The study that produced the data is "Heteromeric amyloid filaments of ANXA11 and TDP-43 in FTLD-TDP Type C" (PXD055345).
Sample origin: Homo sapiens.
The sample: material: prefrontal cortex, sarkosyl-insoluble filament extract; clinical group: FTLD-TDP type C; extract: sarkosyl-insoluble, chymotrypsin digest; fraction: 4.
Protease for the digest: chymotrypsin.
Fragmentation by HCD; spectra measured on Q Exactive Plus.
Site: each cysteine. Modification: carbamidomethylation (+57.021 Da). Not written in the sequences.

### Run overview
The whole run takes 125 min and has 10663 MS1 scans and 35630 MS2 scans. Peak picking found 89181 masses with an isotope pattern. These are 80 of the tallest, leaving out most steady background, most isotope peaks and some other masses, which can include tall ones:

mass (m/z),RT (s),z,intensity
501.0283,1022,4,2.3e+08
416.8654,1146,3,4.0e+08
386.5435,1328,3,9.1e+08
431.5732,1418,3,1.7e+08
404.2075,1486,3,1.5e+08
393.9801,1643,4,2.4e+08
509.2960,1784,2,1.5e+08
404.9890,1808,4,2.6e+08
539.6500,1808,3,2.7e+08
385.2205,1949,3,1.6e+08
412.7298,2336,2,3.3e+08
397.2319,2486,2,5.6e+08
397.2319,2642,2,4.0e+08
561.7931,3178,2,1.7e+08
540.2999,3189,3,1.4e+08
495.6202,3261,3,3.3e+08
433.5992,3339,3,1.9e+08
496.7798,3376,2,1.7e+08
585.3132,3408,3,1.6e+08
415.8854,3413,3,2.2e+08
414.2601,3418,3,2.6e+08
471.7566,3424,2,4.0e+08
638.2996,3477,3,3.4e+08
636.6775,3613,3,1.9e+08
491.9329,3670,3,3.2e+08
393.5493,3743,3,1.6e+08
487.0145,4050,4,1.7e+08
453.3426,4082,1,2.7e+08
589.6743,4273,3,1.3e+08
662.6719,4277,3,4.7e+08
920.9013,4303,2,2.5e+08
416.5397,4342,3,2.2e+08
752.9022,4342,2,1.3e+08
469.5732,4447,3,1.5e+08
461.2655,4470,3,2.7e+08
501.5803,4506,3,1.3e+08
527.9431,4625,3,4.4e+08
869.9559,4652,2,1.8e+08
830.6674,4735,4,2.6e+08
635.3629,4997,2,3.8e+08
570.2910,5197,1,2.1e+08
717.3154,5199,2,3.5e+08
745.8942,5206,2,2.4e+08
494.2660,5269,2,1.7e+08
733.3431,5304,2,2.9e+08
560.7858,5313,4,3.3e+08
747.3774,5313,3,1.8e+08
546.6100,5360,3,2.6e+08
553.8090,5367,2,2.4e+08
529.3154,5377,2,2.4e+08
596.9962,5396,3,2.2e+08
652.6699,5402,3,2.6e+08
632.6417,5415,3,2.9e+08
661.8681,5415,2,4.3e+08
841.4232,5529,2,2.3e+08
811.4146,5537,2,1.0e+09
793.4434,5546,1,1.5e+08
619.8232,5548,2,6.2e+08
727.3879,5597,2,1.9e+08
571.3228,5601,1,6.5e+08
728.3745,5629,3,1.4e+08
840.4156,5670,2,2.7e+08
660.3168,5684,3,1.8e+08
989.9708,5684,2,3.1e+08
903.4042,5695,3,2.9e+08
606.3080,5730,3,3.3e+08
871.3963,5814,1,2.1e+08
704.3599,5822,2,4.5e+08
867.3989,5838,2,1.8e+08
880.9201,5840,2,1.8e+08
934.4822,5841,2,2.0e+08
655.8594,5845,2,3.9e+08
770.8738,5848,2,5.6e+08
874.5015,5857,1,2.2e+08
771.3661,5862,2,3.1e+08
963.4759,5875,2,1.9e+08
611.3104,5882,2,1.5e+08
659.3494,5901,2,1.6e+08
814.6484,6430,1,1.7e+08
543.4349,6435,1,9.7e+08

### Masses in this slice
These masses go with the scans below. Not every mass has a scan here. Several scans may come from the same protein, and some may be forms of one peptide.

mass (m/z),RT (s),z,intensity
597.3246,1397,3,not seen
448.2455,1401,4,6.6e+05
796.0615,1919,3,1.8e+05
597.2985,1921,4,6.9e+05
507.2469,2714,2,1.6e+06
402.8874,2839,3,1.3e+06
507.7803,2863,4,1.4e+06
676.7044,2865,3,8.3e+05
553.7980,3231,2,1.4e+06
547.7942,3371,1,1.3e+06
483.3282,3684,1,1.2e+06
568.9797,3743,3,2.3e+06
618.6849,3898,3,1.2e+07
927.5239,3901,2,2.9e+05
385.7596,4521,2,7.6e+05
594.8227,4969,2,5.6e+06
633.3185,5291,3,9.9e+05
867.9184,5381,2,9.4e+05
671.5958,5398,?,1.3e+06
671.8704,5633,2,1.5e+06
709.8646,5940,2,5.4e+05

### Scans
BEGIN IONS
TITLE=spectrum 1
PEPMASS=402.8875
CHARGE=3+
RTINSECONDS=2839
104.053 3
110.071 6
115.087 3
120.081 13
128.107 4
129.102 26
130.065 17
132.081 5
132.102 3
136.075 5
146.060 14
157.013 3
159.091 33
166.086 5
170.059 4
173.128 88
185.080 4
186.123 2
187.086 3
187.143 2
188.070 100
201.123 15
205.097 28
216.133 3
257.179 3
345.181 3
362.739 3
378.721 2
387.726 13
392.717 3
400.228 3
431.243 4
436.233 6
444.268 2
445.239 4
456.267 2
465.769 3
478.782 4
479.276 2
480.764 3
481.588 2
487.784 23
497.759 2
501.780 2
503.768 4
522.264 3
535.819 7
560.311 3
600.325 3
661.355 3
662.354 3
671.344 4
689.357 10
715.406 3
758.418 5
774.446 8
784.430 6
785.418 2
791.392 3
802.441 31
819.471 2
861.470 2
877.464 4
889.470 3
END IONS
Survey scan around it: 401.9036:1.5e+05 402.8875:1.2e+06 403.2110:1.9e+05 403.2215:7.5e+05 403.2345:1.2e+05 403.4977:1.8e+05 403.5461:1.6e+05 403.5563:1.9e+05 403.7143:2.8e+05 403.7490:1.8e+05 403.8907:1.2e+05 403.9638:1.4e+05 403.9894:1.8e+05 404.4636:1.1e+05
Putative IDs:
* SISKERSTLW (confidence 0.95)
Peak assignments: 173.128 -> a2 | 159.091 -> imm. W | 205.097 -> y1 | 201.123 -> b2 | 436.233 -> b8-H2O^2 | 503.768 -> y8^2 | 445.239 -> b8^2 | 889.470 -> b8 | 662.354 -> y5 | 560.311 -> y9^2 | 187.086 -> y1-H2O | 501.780 -> b9^2

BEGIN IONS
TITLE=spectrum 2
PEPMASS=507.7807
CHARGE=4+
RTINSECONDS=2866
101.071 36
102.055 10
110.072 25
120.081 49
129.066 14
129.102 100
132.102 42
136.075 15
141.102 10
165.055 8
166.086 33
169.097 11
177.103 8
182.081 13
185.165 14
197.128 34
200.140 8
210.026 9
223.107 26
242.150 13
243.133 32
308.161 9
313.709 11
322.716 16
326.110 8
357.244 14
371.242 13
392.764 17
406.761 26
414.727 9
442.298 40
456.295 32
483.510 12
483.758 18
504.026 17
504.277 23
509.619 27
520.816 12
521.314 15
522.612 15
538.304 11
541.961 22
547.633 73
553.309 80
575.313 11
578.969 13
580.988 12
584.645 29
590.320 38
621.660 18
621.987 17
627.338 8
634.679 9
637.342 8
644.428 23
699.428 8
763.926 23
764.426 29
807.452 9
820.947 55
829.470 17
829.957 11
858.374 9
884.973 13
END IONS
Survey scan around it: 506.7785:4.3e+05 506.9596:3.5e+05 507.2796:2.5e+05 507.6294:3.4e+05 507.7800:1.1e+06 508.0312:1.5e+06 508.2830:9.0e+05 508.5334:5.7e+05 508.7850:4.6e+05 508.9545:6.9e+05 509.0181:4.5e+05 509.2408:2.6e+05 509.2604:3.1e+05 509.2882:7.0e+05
Putative IDs:
* IVRKFPAVETRN[Deamidated]NNQQL (confidence 0.50)
* IVRKFPAVETRNN[Deamidated]NQQL (confidence 0.40)
* IVRKFPAVETRNNN[Deamidated]QQL (confidence 0.05)
The peaks do not settle the modification site.
Peak assignments, assuming the first: 547.633 -> b14^3 | 820.947 -> b14^2 | 120.081 -> imm. F | 132.102 -> y1 | 590.320 -> b15^3 | 101.071 -> imm. Q | 243.133 -> y2-NH3 | 456.295 -> b8^2 | 764.426 -> b13^2 13C | 509.619 -> b13^3 | 406.761 -> b7^2 | 763.926 -> b13^2 | 644.428 -> b5 | 322.716 -> b5^2 | 521.314 -> b9^2 13C | 185.165 -> a2 | 884.973 -> b15^2 | 242.150 -> y2-H2O | 371.242 -> b6^2 | 520.816 -> b9^2 | 313.709 -> b5-H2O^2 | 102.055 -> imm. E

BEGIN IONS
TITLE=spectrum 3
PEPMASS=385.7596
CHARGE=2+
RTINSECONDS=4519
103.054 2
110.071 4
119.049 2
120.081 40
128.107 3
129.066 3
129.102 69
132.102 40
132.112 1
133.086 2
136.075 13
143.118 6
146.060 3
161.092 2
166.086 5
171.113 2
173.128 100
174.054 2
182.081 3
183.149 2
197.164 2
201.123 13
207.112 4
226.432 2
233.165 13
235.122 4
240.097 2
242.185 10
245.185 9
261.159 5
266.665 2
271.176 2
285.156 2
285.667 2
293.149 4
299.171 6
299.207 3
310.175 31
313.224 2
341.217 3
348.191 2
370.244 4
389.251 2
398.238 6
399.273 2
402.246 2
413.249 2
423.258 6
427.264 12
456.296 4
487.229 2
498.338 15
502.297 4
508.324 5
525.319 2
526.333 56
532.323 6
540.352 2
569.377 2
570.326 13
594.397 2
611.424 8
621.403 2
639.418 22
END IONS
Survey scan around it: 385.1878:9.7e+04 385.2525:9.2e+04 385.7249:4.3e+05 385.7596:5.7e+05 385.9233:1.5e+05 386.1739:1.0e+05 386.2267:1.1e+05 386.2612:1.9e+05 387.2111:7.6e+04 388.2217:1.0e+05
Putative IDs:
* KGLGAVIL (confidence 0.55)
* KLGQVLI (confidence 0.10)
* other (confidence 0.35)
More than one sequence is compatible with the scan.
Peak assignments, assuming the first: 526.333 -> b6 | 132.102 -> y1 | 639.418 -> b7 | 498.338 -> a6 | 427.264 -> b5 | 245.185 -> y2 | 611.424 -> a7 | 299.171 -> internal-GLGA | 508.324 -> b6-H2O | 341.217 -> internal-LGAV | 299.207 -> b3 | 621.403 -> b7-H2O | 399.273 -> a5

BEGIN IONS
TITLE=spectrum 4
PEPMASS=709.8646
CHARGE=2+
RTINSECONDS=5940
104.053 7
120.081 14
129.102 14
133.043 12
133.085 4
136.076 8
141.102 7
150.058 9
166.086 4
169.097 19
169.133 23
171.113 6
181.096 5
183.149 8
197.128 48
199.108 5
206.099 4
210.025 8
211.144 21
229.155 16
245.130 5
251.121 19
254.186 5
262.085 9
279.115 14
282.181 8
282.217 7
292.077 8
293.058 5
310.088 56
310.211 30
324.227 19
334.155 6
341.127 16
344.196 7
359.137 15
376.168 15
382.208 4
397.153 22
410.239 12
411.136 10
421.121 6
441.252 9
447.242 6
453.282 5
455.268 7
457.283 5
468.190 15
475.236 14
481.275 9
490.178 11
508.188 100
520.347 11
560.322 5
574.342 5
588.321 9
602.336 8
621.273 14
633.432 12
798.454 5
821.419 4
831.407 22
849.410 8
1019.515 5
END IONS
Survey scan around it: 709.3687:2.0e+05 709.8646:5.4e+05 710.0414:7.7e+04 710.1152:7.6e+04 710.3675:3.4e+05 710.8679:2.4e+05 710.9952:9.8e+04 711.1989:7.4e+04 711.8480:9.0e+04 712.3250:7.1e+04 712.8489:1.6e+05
Putative IDs:
* MFPVIPLLPTCM (confidence 0.99)
Peak assignments: 508.188 -> y4 | 310.088 -> y2 | 310.211 -> internal-PVI | 831.407 -> y7 | 251.121 -> a2 | 324.227 -> internal-IPL | 341.127 -> internal-PTC-H2O | 359.137 -> internal-PTC | 376.168 -> b3 | 279.115 -> b2 | 120.081 -> imm. F | 475.236 -> b4 | 621.273 -> y5 | 133.043 -> imm. C(cam) | 633.432 -> internal-PVIPLL | 520.347 -> internal-PVIPL | 490.178 -> y4-H2O | 411.136 -> y3 | 150.058 -> y1 | 588.321 -> b5 | 292.077 -> y2-H2O | 104.053 -> imm. M | 344.196 -> internal-FPV | 447.242 -> a4 | 798.454 -> b7 | 457.283 -> internal-FPVI | 560.322 -> a5

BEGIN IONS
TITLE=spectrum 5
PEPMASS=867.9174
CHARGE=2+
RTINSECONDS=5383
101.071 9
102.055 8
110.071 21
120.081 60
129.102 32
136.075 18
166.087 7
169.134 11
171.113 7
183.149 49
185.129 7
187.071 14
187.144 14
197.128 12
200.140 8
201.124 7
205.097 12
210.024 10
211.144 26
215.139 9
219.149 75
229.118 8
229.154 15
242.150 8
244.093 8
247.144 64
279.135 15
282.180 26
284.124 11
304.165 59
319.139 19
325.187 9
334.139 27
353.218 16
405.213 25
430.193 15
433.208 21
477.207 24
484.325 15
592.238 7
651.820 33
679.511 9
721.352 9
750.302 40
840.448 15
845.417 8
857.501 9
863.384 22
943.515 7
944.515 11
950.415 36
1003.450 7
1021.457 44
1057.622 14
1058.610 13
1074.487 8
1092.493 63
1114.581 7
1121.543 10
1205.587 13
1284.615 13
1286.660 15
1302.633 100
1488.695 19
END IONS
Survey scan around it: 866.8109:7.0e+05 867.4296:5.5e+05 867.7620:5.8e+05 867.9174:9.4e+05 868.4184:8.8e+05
Putative IDs:
* VFGEPIAASLGTDGTHY (confidence 0.99)
Peak assignments: 1302.633 -> y13 | 219.149 -> a2 | 247.144 -> b2 | 1092.493 -> y11 | 120.081 -> imm. F | 304.165 -> b3 | 183.149 -> internal-PI-CO | 1021.457 -> y10 | 750.302 -> y7 | 950.415 -> y9 | 651.820 -> y13^2 | 334.139 -> internal-FGE | 282.180 -> internal-PIA | 211.144 -> internal-PI | 405.213 -> a4 | 477.207 -> y4 | 863.384 -> y8 | 110.071 -> imm. H | 433.208 -> b4 | 319.139 -> y2 | 1488.695 -> y15 | 136.075 -> imm. Y | 353.218 -> internal-PIAA | 187.071 -> internal-GE | 1284.615 -> y13-H2O | 1205.587 -> y12 | 205.097 -> internal-FG | 284.124 -> internal-GEP | 1074.487 -> y11-H2O | 102.055 -> imm. E | 185.129 -> internal-IA | 1003.450 -> y10-H2O | 171.113 -> internal-LG | 201.124 -> internal-SL | 592.238 -> y5

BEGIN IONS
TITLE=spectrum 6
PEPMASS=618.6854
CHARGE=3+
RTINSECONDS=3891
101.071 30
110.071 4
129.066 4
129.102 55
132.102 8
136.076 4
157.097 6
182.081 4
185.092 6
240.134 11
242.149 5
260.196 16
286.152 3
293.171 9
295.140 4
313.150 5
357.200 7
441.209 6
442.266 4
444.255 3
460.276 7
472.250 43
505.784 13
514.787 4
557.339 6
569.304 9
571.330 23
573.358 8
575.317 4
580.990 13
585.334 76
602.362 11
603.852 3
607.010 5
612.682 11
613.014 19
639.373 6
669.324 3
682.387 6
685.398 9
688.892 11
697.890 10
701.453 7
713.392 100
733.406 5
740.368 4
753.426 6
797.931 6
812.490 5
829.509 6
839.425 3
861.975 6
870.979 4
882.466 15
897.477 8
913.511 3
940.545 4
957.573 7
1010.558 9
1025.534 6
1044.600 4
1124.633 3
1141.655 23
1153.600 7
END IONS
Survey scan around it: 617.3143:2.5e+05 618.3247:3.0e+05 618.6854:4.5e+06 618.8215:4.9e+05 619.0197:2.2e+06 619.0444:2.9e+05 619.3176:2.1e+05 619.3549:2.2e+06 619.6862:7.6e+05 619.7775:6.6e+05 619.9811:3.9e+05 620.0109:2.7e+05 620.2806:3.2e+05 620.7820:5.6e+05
Putative IDs:
* [Acetyl]-SRSVLQPSQQKLAEKL (confidence 0.99)
Peak assignments: 713.392 -> b6 | 585.334 -> b5 | 472.250 -> b4 | 101.071 -> imm. Q | 1141.655 -> y10 | 571.330 -> y10^2 | 613.014 -> precursor-NH3^3 | 260.196 -> y2 | 612.682 -> precursor-H2O^3 | 697.890 -> b12^2 | 569.304 -> internal-PSQQK | 293.171 -> b5^2 | 685.398 -> a6 | 573.358 -> y5 | 897.477 -> b8 | 132.102 -> y1 | 701.453 -> y6 | 357.200 -> b6^2 | 1153.600 -> b10 | 957.573 -> y8 | 460.276 -> y4 | 1025.534 -> b9 | 185.092 -> internal-PS | 861.975 -> b15^2 | 557.339 -> a5 | 829.509 -> y7 | 682.387 -> internal-PSQQKL | 797.931 -> b14^2 | 441.209 -> internal-QPSQ | 157.097 -> internal-PS-CO | 733.406 -> b13^2 | 242.149 -> internal-LQ | 313.150 -> internal-QPS | 812.490 -> y7-NH3 | 1044.600 -> y9 | 295.140 -> internal-QPS-H2O | 940.545 -> y8-NH3 | 442.266 -> y4-H2O | 1124.633 -> y10-NH3 | 444.255 -> a4 | 286.152 -> b2

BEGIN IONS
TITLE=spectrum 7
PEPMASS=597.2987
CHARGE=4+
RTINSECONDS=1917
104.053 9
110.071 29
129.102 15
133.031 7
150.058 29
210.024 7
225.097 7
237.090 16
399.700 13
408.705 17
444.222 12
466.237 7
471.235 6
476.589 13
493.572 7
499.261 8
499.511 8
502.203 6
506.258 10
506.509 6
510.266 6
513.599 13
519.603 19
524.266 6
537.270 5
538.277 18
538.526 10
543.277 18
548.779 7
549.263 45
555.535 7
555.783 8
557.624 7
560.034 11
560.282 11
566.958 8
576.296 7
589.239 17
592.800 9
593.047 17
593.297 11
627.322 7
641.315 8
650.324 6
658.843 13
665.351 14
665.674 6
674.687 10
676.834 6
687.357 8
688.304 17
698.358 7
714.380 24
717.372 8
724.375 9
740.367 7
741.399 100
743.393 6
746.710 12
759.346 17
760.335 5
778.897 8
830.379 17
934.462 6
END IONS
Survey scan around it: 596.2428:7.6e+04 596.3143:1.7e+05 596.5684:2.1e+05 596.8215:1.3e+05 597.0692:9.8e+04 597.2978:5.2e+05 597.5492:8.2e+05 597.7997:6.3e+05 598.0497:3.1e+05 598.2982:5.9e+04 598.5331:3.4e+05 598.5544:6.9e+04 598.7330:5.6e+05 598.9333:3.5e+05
Putative IDs:
* NKRINDIRECKEAAVSHAGSM (confidence 0.99)
Peak assignments: 741.399 -> b6 | 549.263 -> y15^3 | 150.058 -> y1 | 110.071 -> imm. H | 714.380 -> b11^2 | 519.603 -> b12^3 | 543.277 -> b13^3 | 830.379 -> y9 | 759.346 -> y8 | 688.304 -> y7 | 593.047 -> precursor-NH3^4 | 589.239 -> y6 | 237.090 -> y2 | 476.589 -> b11^3 | 593.297 -> precursor-NH3^4 13C | 674.687 -> b17^3 | 592.800 -> precursor-H2O^4 | 104.053 -> imm. M | 724.375 -> b6-NH3 | 717.372 -> b19^3 | 778.897 -> b12^2 | 566.958 -> b14^3 | 499.261 -> internal-RIND | 698.358 -> b18^3 | 225.097 -> internal-SH | 502.203 -> y5 | 934.462 -> b16-NH3^2 | 650.324 -> b10^2

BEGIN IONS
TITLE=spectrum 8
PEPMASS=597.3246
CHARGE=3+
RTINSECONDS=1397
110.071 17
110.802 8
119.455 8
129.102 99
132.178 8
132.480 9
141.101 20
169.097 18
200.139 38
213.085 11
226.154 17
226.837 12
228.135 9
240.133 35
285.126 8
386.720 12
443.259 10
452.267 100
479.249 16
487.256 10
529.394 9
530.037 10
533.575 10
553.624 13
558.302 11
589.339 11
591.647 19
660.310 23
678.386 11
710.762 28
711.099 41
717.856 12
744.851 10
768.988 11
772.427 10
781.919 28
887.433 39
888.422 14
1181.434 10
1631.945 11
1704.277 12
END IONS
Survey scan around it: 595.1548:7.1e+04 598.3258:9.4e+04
Putative IDs:
* NIKKACGDPKAKPSYL (confidence 0.90)
Peak assignments: 452.267 -> y8^2 | 887.433 -> b8 | 200.139 -> a2 | 781.919 -> y14^2 | 591.647 -> precursor-NH3^3 | 479.249 -> y4 | 678.386 -> y6 | 589.339 -> y5-H2O | 772.427 -> b7 | 443.259 -> y8-H2O^2 | 228.135 -> b2

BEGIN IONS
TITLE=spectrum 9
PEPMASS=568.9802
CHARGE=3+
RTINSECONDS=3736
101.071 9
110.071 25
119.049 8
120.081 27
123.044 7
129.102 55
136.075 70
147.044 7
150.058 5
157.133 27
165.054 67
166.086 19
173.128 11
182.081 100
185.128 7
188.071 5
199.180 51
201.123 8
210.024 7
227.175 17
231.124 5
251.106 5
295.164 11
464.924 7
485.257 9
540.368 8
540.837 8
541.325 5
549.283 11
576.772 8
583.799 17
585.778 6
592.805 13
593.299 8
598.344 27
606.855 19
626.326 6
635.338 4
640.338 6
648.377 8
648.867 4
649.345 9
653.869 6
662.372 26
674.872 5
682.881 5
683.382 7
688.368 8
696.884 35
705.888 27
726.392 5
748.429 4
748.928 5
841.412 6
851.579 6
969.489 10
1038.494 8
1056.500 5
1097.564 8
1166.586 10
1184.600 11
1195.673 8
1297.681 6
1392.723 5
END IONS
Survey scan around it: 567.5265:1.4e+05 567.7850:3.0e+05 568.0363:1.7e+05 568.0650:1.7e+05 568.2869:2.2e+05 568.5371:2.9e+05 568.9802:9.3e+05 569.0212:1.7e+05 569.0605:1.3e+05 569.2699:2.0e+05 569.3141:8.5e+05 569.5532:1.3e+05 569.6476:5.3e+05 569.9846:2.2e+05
Putative IDs:
* LIKGGRIINDDQSLY (confidence 0.99)
Peak assignments: 182.081 -> y1 | 136.075 -> imm. Y | 199.180 -> a2 | 696.884 -> b13-H2O^2 | 598.344 -> b11^2 | 705.888 -> b13^2 | 662.372 -> b12^2 | 227.175 -> b2 | 173.128 -> internal-SL-CO | 295.164 -> y2 | 101.071 -> imm. Q | 540.837 -> b10^2 | 201.123 -> internal-SL | 1195.673 -> b11 | 851.579 -> b8

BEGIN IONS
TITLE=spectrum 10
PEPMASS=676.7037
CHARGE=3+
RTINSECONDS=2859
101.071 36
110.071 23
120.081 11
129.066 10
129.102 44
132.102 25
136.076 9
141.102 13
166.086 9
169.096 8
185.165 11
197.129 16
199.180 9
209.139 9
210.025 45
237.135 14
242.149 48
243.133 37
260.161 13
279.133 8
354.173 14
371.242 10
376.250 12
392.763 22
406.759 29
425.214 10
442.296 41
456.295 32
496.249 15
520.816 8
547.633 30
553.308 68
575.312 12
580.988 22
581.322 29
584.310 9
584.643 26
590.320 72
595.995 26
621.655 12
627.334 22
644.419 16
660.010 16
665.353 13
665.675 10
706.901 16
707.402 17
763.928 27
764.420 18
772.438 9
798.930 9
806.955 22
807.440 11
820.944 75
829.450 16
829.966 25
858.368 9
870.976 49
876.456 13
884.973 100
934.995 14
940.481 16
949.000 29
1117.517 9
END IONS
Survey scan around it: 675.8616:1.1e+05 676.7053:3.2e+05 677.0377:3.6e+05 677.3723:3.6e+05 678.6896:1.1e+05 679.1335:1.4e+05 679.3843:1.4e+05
Putative IDs:
* IVRKFPAVETRN[Deamidated]NNQQL (confidence 0.90)
* IVRKFPAVETRNN[Deamidated]NQQL (confidence 0.05)
The peaks do not settle the modification site.
Peak assignments, assuming the first: 884.973 -> b15^2 | 820.944 -> b14^2 | 242.149 -> y2-H2O | 243.133 -> y2-NH3 | 101.071 -> imm. Q | 456.295 -> b8^2 | 406.759 -> b7^2 | 949.000 -> b16^2 | 763.928 -> b13^2 | 132.102 -> y1 | 707.402 -> b12^2 13C | 706.901 -> b12^2 | 940.481 -> b16-NH3^2 | 644.419 -> b5 | 260.161 -> y2 | 876.456 -> b15-NH3^2 | 120.081 -> imm. F | 185.165 -> a2 | 371.242 -> b6^2 | 1117.517 -> y9 | 520.816 -> b9^2

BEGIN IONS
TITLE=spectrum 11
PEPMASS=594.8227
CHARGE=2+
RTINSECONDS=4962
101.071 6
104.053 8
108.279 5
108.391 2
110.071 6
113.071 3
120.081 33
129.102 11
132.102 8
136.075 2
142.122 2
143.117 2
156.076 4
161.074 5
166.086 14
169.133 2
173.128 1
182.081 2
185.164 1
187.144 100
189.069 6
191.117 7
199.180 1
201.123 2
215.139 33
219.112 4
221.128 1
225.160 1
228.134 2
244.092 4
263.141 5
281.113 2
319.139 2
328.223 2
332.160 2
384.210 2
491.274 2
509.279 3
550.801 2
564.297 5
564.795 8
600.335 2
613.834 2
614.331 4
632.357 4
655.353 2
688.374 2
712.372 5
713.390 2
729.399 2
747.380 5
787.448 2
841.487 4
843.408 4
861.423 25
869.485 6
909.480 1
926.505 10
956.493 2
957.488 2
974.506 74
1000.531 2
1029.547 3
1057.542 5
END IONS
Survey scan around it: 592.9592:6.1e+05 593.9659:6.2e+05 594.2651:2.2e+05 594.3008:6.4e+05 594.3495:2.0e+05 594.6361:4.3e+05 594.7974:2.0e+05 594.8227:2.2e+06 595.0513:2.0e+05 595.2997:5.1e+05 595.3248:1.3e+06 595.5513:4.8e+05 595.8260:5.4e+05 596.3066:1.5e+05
Putative IDs:
* TILNDRGVGML (confidence 0.99)
Peak assignments: 187.144 -> a2 | 974.506 -> y9 | 215.139 -> b2 | 861.423 -> y8 | 926.505 -> b9 | 132.102 -> y1 | 104.053 -> imm. M | 869.485 -> b8 | 189.069 -> internal-GM | 161.074 -> internal-GM-CO | 747.380 -> y7 | 263.141 -> y2 | 1057.542 -> b10 | 632.357 -> y6 | 843.408 -> y8-H2O | 841.487 -> a8 | 1029.547 -> a10 | 957.488 -> y9-NH3 | 328.223 -> b3 | 713.390 -> b6 | 956.493 -> y9-H2O | 228.134 -> internal-LN | 909.480 -> b9-NH3

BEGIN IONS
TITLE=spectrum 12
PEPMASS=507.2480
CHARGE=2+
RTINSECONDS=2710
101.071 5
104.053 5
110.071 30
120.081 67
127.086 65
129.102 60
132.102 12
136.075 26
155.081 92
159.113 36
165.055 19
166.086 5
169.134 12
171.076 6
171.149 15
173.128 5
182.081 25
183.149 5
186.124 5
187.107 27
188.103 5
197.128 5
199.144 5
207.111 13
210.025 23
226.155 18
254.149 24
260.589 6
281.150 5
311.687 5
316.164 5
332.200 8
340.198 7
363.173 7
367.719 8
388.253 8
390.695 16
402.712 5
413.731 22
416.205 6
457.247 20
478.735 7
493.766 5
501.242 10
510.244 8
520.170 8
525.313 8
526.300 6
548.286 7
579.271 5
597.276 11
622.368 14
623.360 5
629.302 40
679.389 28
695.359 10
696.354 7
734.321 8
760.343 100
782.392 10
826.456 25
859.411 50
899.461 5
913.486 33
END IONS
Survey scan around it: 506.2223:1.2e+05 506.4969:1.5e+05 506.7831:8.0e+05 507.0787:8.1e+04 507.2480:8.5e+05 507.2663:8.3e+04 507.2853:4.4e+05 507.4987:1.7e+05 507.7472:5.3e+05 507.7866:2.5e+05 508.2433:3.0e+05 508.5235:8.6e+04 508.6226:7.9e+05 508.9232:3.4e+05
Putative IDs:
* GPVMQRYY (confidence 0.99)
Peak assignments: 760.343 -> y5 | 155.081 -> b2 | 127.086 -> a2 | 859.411 -> y6 | 629.302 -> y4 | 136.075 -> imm. Y | 182.081 -> y1 | 254.149 -> b3 | 226.155 -> a3 | 169.134 -> internal-PV-CO | 501.242 -> y3 | 478.735 -> y7^2 | 416.205 -> internal-MQR | 579.271 -> internal-MQRY | 104.053 -> imm. M | 197.128 -> internal-PV | 101.071 -> imm. Q
Likely also present: VSFGPHAGKL (2+, m/z 506.78): 132.102 -> y1 | 187.107 -> b2 | 388.253 -> y4 | 525.313 -> y5 | 622.368 -> y6 | 679.389 -> y7 | 826.456 -> y8 | 913.486 -> y9

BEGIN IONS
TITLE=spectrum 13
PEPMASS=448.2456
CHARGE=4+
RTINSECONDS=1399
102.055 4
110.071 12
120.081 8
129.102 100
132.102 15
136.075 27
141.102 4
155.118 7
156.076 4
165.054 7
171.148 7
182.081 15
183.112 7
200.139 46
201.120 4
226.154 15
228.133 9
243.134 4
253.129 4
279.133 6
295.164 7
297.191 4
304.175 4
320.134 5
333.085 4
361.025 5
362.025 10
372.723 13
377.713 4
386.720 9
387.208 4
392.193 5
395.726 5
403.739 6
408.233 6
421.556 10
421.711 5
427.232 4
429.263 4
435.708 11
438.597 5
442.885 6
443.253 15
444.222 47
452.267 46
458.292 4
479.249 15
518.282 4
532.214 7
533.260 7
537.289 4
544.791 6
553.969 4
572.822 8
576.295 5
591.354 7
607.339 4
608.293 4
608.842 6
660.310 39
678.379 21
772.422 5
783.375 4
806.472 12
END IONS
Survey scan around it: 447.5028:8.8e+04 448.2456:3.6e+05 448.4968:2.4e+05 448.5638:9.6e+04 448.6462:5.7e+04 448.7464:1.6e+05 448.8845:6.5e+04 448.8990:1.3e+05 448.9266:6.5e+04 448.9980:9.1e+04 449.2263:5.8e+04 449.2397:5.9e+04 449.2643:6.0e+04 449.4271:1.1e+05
Same neutral mass as scan 8, in a different charge state and at about the same time. Recurring here: scan 8's b2, y4, y6 and y8^2.
Putative IDs:
* NIKKACGDPKAKPSYL (confidence 0.99)
Peak assignments: 444.222 -> b8^2 | 452.267 -> y8^2 | 200.139 -> a2 | 136.075 -> imm. Y | 678.379 -> y6 | 132.102 -> y1 | 479.249 -> y4 | 806.472 -> y7 | 435.708 -> b8-NH3^2 | 228.133 -> b2 | 295.164 -> y2 | 403.739 -> y7^2 | 297.191 -> internal-PKA | 333.085 -> internal-CGD | 607.339 -> y5 | 304.175 -> y5^2

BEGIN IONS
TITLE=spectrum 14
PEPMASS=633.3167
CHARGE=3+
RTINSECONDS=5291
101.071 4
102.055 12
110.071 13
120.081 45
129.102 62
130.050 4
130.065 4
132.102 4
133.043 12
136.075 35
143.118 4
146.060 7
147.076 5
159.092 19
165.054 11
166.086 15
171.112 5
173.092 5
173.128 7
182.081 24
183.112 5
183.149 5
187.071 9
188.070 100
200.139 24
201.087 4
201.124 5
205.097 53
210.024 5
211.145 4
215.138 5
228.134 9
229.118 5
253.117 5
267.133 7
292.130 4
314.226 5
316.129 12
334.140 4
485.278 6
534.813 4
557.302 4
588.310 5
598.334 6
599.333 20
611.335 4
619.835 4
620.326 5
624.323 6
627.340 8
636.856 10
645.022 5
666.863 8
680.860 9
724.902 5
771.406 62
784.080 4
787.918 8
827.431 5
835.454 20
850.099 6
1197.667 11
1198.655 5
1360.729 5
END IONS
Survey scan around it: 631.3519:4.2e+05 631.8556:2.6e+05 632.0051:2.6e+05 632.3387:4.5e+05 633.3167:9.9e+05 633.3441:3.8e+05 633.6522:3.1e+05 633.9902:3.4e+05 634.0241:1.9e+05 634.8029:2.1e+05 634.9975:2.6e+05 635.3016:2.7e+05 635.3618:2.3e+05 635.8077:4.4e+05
Putative IDs:
* AEKLARTQAVEYFGEW (confidence 0.90)
Peak assignments: 205.097 -> y1 | 120.081 -> imm. F | 136.075 -> imm. Y | 599.333 -> b11^2 | 159.092 -> imm. W | 316.129 -> y2-H2O | 102.055 -> imm. E | 1197.667 -> b11 | 680.860 -> b12^2 | 485.278 -> b9^2 | 1360.729 -> b12 | 173.092 -> a2 | 534.813 -> b10^2 | 201.087 -> b2 | 334.140 -> y2 | 101.071 -> imm. Q

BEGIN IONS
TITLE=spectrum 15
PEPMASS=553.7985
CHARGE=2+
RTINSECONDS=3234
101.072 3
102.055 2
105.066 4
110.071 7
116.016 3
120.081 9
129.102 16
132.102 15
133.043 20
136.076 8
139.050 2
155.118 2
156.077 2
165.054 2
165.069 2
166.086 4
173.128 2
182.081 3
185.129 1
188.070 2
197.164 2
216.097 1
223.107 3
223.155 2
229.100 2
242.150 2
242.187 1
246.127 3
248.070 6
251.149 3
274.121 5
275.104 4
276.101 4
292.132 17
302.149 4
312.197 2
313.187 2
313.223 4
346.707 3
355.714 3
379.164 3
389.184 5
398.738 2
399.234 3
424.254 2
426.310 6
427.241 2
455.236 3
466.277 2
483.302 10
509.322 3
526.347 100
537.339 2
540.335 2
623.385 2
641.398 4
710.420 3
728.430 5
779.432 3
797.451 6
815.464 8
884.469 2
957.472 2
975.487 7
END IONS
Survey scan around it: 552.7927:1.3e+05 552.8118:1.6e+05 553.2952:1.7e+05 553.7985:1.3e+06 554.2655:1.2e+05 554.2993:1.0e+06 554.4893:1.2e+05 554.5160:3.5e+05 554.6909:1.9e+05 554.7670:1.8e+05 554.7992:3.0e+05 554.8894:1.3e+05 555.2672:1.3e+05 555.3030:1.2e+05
Putative IDs:
* KLALQSSSCL (confidence 0.99)
Peak assignments: 133.043 -> imm. C(cam) | 292.132 -> y2 | 132.102 -> y1 | 815.464 -> b8 | 975.487 -> b9 | 797.451 -> b8-H2O | 426.310 -> b4 | 728.430 -> b7 | 274.121 -> y2-H2O | 641.398 -> b6 | 313.223 -> b3 | 379.164 -> y3 | 101.072 -> imm. Q | 710.420 -> b7-H2O | 355.714 -> b7-H2O^2 | 399.234 -> b8-H2O^2 | 313.187 -> internal-ALQ | 623.385 -> b6-H2O | 957.472 -> b9-H2O | 312.197 -> b6-H2O^2 | 537.339 -> b5-NH3 | 242.187 -> b2

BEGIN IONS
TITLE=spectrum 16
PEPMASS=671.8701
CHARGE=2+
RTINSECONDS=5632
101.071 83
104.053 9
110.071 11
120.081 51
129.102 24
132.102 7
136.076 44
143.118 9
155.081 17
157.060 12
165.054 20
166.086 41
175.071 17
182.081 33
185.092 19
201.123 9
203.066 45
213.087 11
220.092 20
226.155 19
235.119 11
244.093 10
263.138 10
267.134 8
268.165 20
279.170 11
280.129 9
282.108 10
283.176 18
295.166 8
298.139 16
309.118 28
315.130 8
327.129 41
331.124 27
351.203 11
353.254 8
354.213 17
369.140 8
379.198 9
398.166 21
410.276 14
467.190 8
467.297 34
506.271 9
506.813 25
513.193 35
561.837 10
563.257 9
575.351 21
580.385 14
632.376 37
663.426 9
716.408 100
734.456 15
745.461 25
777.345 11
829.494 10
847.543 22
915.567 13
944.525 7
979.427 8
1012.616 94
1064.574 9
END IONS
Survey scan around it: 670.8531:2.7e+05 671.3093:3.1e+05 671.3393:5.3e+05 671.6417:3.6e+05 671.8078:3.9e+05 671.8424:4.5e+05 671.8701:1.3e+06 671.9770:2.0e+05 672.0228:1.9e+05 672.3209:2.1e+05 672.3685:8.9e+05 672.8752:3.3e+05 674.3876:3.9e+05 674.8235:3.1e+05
Putative IDs:
* SDQPGLLGPKALF (confidence 0.99)
Peak assignments: 1012.616 -> y10 | 101.071 -> imm. Q | 120.081 -> imm. F | 203.066 -> b2 | 166.086 -> y1 | 632.376 -> y6 | 331.124 -> b3 | 745.461 -> y7 | 506.813 -> y10^2 | 575.351 -> y5 | 398.166 -> internal-DQPG | 268.165 -> internal-PGL | 283.176 -> internal-GPK | 354.213 -> internal-GPKA | 175.071 -> a2 | 410.276 -> internal-PKAL | 915.567 -> y9 | 279.170 -> y2 | 1064.574 -> b11 | 467.190 -> b5-H2O

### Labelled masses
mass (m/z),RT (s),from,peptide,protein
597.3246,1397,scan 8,NIKKACGDPKAKPSYL,NCKAP1
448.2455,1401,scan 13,NIKKACGDPKAKPSYL,NCKAP1
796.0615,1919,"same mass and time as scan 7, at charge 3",NKRINDIRECKEAAVSHAGSM,NCKAP1
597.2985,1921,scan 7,NKRINDIRECKEAAVSHAGSM,NCKAP1
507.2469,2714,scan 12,GPVMQRYY,NCKAP1
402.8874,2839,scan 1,SISKERSTLW,MADD
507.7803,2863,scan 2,IVRKFPAVETRN[Deamidated]NNQQL (site uncertain),NCKAP1
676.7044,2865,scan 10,IVRKFPAVETRN[Deamidated]NNQQL (site uncertain),NCKAP1
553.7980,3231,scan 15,KLALQSSSCL,NCKAP1
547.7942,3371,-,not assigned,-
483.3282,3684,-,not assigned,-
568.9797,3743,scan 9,LIKGGRIINDDQSLY,CRMP1
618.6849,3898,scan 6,[Acetyl]-SRSVLQPSQQKLAEKL,NCKAP1
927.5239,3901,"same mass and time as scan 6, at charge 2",[Acetyl]-SRSVLQPSQQKLAEKL,NCKAP1
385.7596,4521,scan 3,KGLGAVIL (uncertain),"CRMP1, if the peptide is right"
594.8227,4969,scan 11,TILNDRGVGML,NCKAP1
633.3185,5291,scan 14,AEKLARTQAVEYFGEW,MADD
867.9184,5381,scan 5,VFGEPIAASLGTDGTHY,CRMP1
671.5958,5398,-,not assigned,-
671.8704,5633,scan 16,SDQPGLLGPKALF,NCKAP1
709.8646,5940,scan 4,MFPVIPLLPTCM,MADD

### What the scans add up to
- Scans 1, 4 and 14: 3 peptides of MAP kinase-activating death domain protein (MADD, Q8WXG6). These scans cover residues 349-360, 539-554 and 1309-1318 of its 1647 residues.
- Scans 2, 6, 7, 8, 10, 11, 12, 13, 15 and 16: 8 peptides of Nck-associated protein 1 (NCKAP1, Q9Y2A7). These scans cover residues 2-28, 33-48, 60-76, 284-293, 318-338, 358-370 and 423-430 of its 1128 residues.
- Scans 5 and 9: 2 peptides of Dihydropyrimidinase-related protein 1 (CRMP1, Q14194). These scans cover residues 18-32 and 274-290 of its 572 residues. Scan 3 may belong here too.